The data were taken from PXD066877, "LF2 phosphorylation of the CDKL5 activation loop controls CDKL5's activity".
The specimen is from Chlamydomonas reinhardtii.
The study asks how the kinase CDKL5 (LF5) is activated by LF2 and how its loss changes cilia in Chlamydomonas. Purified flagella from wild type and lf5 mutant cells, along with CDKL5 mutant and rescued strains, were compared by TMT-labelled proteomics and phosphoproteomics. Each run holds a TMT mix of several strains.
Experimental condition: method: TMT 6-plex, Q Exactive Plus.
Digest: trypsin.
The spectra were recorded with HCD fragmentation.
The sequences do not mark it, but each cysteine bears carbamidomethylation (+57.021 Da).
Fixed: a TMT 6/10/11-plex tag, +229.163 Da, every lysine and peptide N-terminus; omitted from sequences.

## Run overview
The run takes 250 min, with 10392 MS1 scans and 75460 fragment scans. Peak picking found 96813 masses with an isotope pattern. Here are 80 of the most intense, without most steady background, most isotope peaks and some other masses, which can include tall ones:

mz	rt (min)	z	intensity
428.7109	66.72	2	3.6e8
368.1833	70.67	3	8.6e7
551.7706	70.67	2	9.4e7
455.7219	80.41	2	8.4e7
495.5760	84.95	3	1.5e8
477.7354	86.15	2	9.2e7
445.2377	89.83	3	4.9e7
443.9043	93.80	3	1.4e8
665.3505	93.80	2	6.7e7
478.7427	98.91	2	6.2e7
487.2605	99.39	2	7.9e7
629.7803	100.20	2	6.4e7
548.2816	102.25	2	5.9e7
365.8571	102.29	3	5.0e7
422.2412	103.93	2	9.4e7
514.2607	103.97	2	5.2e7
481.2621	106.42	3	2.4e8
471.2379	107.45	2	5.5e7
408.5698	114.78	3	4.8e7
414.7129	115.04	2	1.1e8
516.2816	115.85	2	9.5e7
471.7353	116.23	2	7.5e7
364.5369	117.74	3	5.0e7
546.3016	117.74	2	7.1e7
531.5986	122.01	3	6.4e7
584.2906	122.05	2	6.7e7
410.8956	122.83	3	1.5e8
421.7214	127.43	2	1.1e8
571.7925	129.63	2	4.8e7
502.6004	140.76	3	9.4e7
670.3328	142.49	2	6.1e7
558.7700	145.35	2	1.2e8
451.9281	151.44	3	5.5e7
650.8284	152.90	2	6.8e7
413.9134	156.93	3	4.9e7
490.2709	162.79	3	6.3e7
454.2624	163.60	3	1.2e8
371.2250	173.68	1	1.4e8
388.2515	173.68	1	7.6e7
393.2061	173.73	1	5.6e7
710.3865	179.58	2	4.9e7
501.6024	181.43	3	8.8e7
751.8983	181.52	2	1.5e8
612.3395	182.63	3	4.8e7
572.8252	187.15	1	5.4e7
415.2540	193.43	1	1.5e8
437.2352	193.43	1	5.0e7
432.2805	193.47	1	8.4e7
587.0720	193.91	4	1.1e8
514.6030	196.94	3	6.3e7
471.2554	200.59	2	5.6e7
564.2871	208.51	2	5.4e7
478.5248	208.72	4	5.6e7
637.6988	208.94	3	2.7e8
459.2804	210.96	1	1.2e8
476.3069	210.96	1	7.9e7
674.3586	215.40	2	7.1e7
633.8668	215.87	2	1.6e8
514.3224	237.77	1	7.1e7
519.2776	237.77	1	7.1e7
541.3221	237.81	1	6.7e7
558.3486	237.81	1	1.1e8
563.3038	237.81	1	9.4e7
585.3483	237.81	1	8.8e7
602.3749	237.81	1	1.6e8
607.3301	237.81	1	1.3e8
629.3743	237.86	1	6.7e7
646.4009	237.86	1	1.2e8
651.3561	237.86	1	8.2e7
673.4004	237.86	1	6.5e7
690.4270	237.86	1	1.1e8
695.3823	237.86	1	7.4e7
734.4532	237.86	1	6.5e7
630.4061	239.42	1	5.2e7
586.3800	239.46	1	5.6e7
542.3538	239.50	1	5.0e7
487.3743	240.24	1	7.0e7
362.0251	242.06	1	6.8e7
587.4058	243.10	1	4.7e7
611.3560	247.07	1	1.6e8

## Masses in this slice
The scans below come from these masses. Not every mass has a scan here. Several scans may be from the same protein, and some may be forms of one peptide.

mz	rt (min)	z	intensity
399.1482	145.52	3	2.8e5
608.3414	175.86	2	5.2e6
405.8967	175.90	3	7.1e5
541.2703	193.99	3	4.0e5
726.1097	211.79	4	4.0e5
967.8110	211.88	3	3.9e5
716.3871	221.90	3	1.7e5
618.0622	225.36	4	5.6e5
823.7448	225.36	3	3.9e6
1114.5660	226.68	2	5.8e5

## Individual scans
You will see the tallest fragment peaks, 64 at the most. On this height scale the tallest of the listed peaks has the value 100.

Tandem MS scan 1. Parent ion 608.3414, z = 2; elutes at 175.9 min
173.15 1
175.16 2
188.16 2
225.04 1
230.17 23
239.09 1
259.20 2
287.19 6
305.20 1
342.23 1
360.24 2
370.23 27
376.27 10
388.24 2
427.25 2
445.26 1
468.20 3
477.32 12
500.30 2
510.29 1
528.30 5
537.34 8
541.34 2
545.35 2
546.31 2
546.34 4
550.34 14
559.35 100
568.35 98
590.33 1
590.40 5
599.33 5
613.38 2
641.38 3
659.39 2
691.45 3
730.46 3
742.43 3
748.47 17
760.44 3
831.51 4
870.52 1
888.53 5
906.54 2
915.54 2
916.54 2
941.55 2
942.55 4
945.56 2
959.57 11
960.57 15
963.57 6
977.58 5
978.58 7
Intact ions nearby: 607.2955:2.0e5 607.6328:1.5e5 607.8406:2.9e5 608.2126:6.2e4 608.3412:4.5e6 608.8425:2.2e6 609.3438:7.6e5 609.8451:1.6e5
Candidate sequences:
#1 GT[+79.9663]GTITK: very likely
From: Uncharacterized protein (CHLRE_03g200950v5, A8IXN7)
Identified fragments: cleaved tag (230.17), a1 (259.20), b1 (287.19), b2-H3PO4 (370.23), y1 (376.27), b3-H3PO4 (427.25), b2 (468.20), y2 (477.32), b4-H3PO4 (528.30), p-H3PO4 2+ (559.35), y3 (590.40), p-H2O 2+ (599.33), b5-H3PO4 (641.38), y4 (691.45), y5-H2O (730.46), b6-H3PO4 (742.43), y5 (748.47), y6-H3PO4 (831.51)

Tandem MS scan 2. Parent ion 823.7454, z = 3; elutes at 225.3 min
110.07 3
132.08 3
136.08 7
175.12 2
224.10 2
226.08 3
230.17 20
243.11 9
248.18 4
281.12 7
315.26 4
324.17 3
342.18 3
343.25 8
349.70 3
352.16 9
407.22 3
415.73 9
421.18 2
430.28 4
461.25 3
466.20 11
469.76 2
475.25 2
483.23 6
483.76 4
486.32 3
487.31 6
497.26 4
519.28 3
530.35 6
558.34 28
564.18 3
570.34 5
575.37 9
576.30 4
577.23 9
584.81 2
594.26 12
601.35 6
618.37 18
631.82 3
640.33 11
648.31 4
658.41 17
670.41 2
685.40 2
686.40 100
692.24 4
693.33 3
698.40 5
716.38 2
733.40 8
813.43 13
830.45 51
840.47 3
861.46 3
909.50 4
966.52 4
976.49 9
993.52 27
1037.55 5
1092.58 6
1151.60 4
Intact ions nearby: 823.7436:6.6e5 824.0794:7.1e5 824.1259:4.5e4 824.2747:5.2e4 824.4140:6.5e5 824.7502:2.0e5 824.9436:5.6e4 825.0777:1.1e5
Candidate sequences:
#1 ISGAQPGS[+79.9663]GANQVYPDKQN: near certain
From: Uncharacterized protein (CHLRE_06g263200v5, A0A2K3DMU7)
Identified fragments: immonium Y (136.08), cleaved tag (230.17), y2-H2O (243.11), a1 (315.26), internal NQV (342.18), b1 (343.25), y5-NH3 2+ (407.22), y5 2+ (415.73), b2 (430.28), internal KQ (486.32), b3 (487.31), y6 2+ (497.26), a4 (530.35), b4 (558.34), internal PGS[+79.9663]GAN (564.18), internal PDK (570.34), y3-NH3 (601.35), y3 (618.37), a5 (658.41), b5 (686.40), internal PDKQ (698.40), y4-NH3 (716.38), y4 (733.40), y5-NH3 (813.43), y5 (830.45), b7 (840.47), b8-H3PO4 (909.50), b9-H3PO4 (966.52), y6-NH3 (976.49), y6 (993.52), b10-H3PO4 (1037.55), y7 (1092.58), b11-H3PO4 (1151.60)

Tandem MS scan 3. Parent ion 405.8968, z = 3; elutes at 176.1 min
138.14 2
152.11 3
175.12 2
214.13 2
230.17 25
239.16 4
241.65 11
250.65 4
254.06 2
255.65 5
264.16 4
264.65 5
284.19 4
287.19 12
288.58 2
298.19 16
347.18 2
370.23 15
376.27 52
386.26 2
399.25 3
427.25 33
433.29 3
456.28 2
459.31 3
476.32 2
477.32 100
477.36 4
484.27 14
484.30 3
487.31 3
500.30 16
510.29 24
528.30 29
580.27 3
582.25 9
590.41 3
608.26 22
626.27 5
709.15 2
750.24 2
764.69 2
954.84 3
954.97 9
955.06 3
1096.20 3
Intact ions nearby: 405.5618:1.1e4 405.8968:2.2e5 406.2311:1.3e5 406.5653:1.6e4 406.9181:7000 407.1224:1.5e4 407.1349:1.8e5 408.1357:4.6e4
The same neutral mass as scan 1, at another charge and at about the same time. Recurring here: that scan's b1, y1, y2 and y3.
Candidate sequences:
#1 GT[+79.9663]GTITK: near certain
From: Uncharacterized protein (CHLRE_03g200950v5, A8IXN7)
Identified fragments: cleaved tag (230.17), y2 2+ (239.16), b1 (287.19), b2-H3PO4 (370.23), y1 (376.27), b3-H3PO4 (427.25), y2-H2O (459.31), y2 (477.32), b4-H3PO4 (528.30), y3 (590.41), b4-H2O (608.26), b4 (626.27)

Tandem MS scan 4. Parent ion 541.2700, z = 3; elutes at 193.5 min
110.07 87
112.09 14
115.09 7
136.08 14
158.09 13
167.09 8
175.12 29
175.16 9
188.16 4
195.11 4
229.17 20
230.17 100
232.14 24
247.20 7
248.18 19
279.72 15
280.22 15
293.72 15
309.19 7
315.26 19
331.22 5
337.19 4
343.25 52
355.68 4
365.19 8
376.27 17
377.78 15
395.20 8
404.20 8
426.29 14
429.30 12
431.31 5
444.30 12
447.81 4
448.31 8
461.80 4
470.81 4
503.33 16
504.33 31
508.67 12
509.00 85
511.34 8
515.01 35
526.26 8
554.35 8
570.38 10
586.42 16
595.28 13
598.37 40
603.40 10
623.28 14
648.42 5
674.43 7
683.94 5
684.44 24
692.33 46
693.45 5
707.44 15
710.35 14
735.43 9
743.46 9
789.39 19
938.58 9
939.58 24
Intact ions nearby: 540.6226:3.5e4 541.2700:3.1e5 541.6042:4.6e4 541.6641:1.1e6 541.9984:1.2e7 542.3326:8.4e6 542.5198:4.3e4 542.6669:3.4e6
Candidate sequences:
#1 LPTGHPPS[+79.9663]STYR: very likely
#2 LPTGHPPSS[+79.9663]TYR: long shot
Same sequence; the site is what is uncertain.
From: Uncharacterized protein (CHLRE_03g200950v5, A8IXN7)
Identified fragments (top candidate): immonium H (110.07), immonium R-NH3 (112.09), immonium Y (136.08), y1-NH3 (158.09), y1 (175.12), cleaved tag (230.17), a1 (315.26), b1 (343.25), y7-H3PO4 2+ (395.20), y4 (526.26), a4 (570.38), y5-H3PO4 (595.28), b4 (598.37), y6-H3PO4 (692.33), a5 (707.44), b5 (735.43), y7-H3PO4 (789.39)

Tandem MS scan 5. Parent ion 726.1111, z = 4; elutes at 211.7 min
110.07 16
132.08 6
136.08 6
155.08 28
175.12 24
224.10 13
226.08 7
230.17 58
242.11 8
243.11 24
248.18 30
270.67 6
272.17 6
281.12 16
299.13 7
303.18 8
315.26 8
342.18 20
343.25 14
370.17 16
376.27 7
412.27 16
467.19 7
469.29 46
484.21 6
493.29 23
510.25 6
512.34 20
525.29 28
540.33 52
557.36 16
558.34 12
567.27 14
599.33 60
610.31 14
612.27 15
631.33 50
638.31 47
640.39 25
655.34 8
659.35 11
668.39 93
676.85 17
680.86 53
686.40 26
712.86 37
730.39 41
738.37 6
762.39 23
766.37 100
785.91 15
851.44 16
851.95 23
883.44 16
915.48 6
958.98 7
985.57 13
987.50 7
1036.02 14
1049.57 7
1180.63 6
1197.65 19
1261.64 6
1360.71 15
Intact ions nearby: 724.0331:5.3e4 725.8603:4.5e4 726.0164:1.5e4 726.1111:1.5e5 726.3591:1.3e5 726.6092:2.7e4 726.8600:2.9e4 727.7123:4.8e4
Candidate sequences:
#1 IS[+79.9663]GAQPGSGANQVYPDKQNM[+15.9949]QR as its M+1 isotope: near certain
From: Uncharacterized protein (CHLRE_06g263200v5, A0A2K3DMU7)
Identified fragments: immonium Y (136.08), internal PG (155.08), y1 (175.12), internal PGS-H2O (224.10), cleaved tag (230.17), internal PGS (242.11), internal NQ (243.11), internal PGSG (299.13), y2 (303.18), a1 (315.26), internal NQV (342.18), b1 (343.25), internal QPGS (370.17), b2-H3PO4 (412.27), b3-H3PO4 (469.29), internal PGSGAN (484.21), y6-CH4SO 2+ (493.29), b2 (510.25), y6 2+ (525.29), b4-H3PO4 (540.33), b3 (567.27), y8-CH4SO 2+ (599.33), a4 (610.31), y8 2+ (631.33), b4 (638.31), b5-H3PO4 (668.39), y9-CH4SO 2+ (680.86), y9 2+ (712.86), y10-CH4SO 2+ (730.39), a5 (738.37), y10 2+ (762.39), b5 (766.37), y12-CH4SO 2+ (851.44), y12-CH4SO 2+ isotope (851.95), y12 2+ (883.44), y6-CH4SO (985.57), y6 (1049.57), y8-CH4SO (1197.65), y8 (1261.64), y9-CH4SO (1360.71)

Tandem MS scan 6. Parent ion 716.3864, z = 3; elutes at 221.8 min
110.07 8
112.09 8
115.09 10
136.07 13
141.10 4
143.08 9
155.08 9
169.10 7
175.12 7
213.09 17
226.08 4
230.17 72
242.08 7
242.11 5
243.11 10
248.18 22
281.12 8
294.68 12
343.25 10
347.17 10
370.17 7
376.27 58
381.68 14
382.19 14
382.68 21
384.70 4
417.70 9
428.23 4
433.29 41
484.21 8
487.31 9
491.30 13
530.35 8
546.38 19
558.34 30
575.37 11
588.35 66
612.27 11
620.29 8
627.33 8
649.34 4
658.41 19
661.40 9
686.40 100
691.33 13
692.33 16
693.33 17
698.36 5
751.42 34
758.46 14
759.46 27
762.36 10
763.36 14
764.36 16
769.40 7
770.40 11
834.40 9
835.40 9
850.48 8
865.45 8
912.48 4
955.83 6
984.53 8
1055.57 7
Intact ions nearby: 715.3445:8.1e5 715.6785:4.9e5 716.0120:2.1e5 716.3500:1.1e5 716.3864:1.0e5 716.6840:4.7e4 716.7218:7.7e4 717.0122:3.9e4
Against scan 2, this peptide measures about 322.08 Da lighter. Shared peaks include that scan's b1, b3, b4 and b5.
Candidate sequences:
#1 ISGAQPGSGANQVYPDK: near certain
From: Uncharacterized protein (CHLRE_06g263200v5, A0A2K3DMU7)
Identified fragments: immonium Y (136.07), cleaved tag (230.17), internal PGS (242.11), internal GAN (243.11), y3 2+ (294.68), b1 (343.25), internal QPGS (370.17), y1 (376.27), internal PGSGAN (484.21), b3 (487.31), y2 (491.30), a4 (530.35), b4 (558.34), y3 (588.35), a5 (658.41), b5 (686.40), y4 (751.42), y5 (850.48), b9 (984.53), b10 (1055.57)

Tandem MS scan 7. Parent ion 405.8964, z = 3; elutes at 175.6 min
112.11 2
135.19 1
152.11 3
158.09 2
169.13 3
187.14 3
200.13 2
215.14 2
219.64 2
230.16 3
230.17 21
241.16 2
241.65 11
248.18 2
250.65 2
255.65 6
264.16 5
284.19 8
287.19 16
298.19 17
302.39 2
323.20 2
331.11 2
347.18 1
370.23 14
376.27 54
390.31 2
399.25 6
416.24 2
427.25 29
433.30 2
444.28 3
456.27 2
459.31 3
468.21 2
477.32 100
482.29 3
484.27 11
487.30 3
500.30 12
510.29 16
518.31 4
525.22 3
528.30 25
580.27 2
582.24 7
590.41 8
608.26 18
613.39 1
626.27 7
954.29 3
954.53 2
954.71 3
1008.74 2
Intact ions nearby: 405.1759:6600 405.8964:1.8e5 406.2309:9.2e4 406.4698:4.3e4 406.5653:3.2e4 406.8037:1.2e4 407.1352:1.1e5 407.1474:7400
The same neutral mass as scan 1, in a different charge state and at about the same time. Recurring here: that scan's b1, b2, y1, y2 and y3.
Candidate sequences:
#1 GT[+79.9663]GTITK: near certain
From: Uncharacterized protein (CHLRE_03g200950v5, A8IXN7)
Identified fragments: internal TI-CO (187.14), internal TI (215.14), y2-H2O 2+ (230.16), cleaved tag (230.17), b1 (287.19), b2-H3PO4 (370.23), y1 (376.27), b3-H3PO4 (427.25), y2-H2O (459.31), b2 (468.21), y2 (477.32), b3 (525.22), b4-H3PO4 (528.30), y3 (590.41), b4-H2O (608.26), b4 (626.27)

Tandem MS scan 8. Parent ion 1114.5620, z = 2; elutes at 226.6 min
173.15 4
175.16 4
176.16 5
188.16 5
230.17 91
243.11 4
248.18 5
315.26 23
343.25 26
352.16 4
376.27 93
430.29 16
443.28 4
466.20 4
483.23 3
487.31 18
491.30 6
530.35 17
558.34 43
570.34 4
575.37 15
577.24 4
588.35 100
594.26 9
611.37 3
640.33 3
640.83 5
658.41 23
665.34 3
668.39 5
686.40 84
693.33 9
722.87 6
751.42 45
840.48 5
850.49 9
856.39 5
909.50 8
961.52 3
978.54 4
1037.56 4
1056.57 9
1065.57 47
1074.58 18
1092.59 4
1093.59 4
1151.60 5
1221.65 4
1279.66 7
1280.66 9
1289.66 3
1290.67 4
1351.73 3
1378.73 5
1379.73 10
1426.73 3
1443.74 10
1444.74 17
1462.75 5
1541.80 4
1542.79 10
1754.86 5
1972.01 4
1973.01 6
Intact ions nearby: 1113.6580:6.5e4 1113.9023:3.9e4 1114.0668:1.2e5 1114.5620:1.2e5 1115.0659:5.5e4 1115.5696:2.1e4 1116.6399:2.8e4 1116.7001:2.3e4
Candidate sequences:
#1 ISGAQPGS[+79.9663]GANQVYPDK as its M+1 isotope: near certain
From: Uncharacterized protein (CHLRE_06g263200v5, A0A2K3DMU7)
Identified fragments: cleaved tag (230.17), internal NQ (243.11), a1 (315.26), b1 (343.25), y1 (376.27), b2 (430.29), b3 (487.31), y2 (491.30), a4 (530.35), b4 (558.34), y3-H2O (570.34), y3 (588.35), a5 (658.41), b5-H2O (668.39), b5 (686.40), y4 (751.42), b7 (840.48), y5 (850.49), b8-H3PO4 (909.50), y6-NH3 (961.52), y6 (978.54), b10-H3PO4 (1037.56), y7-H2O (1074.58), y7 (1092.59), y7 isotope (1093.59), b11-H3PO4 (1151.60), b12-H3PO4 (1279.66), b12-H3PO4 isotope (1280.66), y10-H3PO4 (1289.66), y10-H3PO4 isotope (1290.67), b13-H3PO4 (1378.73), b13-H3PO4 isotope (1379.73), y12-H3PO4 (1443.74), y12-H3PO4 isotope (1444.74), b14-H3PO4 (1541.80), b14-H3PO4 isotope (1542.79)

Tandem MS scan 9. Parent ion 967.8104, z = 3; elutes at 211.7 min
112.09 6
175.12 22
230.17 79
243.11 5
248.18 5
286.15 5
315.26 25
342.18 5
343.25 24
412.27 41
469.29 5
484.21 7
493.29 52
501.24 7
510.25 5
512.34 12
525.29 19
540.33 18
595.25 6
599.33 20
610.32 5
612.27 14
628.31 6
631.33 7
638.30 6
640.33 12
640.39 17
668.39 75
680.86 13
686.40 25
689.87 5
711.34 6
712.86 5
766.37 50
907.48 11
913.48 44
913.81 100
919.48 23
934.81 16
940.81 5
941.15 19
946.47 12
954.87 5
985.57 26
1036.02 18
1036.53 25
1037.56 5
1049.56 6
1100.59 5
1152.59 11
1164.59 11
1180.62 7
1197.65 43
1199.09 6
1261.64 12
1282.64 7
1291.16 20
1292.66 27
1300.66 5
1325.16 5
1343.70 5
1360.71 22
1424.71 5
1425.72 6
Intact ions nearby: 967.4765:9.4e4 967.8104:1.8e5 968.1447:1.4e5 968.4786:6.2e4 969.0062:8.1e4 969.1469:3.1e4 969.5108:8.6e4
Candidate sequences:
#1 IS[+79.9663]GAQPGSGANQVYPDKQNM[+15.9949]QR as its M+1 isotope: near certain
From: Uncharacterized protein (CHLRE_06g263200v5, A0A2K3DMU7)
Identified fragments: immonium R-NH3 (112.09), y1 (175.12), cleaved tag (230.17), internal GAN (243.11), y2-NH3 (286.15), a1 (315.26), internal NQV (342.18), b1 (343.25), b2-H3PO4 (412.27), b3-H3PO4 (469.29), internal PGSGAN (484.21), y6-CH4SO 2+ (493.29), b2 (510.25), y6 2+ (525.29), b4-H3PO4 (540.33), y8-CH4SO 2+ (599.33), a4 (610.32), y5-CH4SO (628.31), y8 2+ (631.33), b4 (638.30), b5-H3PO4 (668.39), y9-CH4SO 2+ (680.86), y9 2+ (712.86), b5 (766.37), p-H3PO4 3+ (934.81), y6-CH4SO (985.57), b10-H3PO4 (1037.56), y6 (1049.56), y7-CH4SO (1100.59), y7 (1164.59), y8-CH4SO (1197.65), y8 (1261.64), y9-CH4SO (1360.71), y9 (1424.71), y9 isotope (1425.72)

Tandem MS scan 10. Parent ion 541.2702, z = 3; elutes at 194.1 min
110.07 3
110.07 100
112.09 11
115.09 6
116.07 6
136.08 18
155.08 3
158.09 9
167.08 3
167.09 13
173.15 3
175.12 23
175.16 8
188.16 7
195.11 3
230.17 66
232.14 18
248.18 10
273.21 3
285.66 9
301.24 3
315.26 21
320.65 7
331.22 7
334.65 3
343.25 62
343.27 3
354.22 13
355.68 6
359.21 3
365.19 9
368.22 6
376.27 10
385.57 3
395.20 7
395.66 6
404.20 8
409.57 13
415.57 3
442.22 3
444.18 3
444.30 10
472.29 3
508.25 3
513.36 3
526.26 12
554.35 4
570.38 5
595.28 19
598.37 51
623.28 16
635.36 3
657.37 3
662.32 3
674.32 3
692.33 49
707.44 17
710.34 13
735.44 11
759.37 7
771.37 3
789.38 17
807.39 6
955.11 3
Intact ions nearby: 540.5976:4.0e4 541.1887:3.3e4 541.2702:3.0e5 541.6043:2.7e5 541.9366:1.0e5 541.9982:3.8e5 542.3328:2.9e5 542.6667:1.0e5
Same precursor as scan 4. Shared peaks include scan 4's b1, b4, b5, y1 and y4.
Candidate sequences:
#1 LPTGHPPS[+79.9663]STYR: very likely
#2 LPTGHPPSS[+79.9663]TYR: long shot
Same sequence; the site is what is uncertain.
From: Uncharacterized protein (CHLRE_03g200950v5, A8IXN7)
Identified fragments (top candidate): immonium H (110.07), immonium R-NH3 (112.09), immonium Y (136.08), y1-NH3 (158.09), y1 (175.12), internal PP (195.11), cleaved tag (230.17), a1 (315.26), b1 (343.25), b5-H2O 2+ (359.21), b5 2+ (368.22), y7-H3PO4 2+ (395.20), y6 2+ (395.66), y7 2+ (444.18), y4-H2O (508.25), a3 (513.36), y4 (526.26), a4 (570.38), y5-H3PO4 (595.28), b4 (598.37), y6-H3PO4 (692.33), a5 (707.44), b5 (735.44), y7-H3PO4 (789.38)

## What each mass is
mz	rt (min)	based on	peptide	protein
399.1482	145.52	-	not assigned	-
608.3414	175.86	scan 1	GT[+79.9663]GTITK	Uncharacterized protein (A8IXN7)
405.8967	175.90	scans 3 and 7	GT[+79.9663]GTITK	Uncharacterized protein (A8IXN7)
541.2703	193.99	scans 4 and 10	LPTGHPPS[+79.9663]STYR (site uncertain)	Uncharacterized protein (A8IXN7)
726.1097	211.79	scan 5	IS[+79.9663]GAQPGSGANQVYPDKQNM[+15.9949]QR as its M+1 isotope	Uncharacterized protein (A0A2K3DMU7)
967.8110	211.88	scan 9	IS[+79.9663]GAQPGSGANQVYPDKQNM[+15.9949]QR as its M+1 isotope	Uncharacterized protein (A0A2K3DMU7)
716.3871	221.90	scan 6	ISGAQPGSGANQVYPDK	Uncharacterized protein (A0A2K3DMU7)
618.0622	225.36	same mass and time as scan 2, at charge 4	ISGAQPGS[+79.9663]GANQVYPDKQN	Uncharacterized protein (A0A2K3DMU7)
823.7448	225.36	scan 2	ISGAQPGS[+79.9663]GANQVYPDKQN	Uncharacterized protein (A0A2K3DMU7)
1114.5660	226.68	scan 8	ISGAQPGS[+79.9663]GANQVYPDK as its M+1 isotope	Uncharacterized protein (A0A2K3DMU7)

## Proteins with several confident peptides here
- Scans 1, 3, 4, 7 and 10: 2 peptides of Uncharacterized protein (CHLRE_03g200950v5, A8IXN7). These scans cover residues 74-85 and 98-104 of its 139 residues.
- Scans 2, 5, 6, 8 and 9: 3 peptides of Uncharacterized protein (CHLRE_06g263200v5, A0A2K3DMU7). These scans cover residues 172-193 of its 193 residues.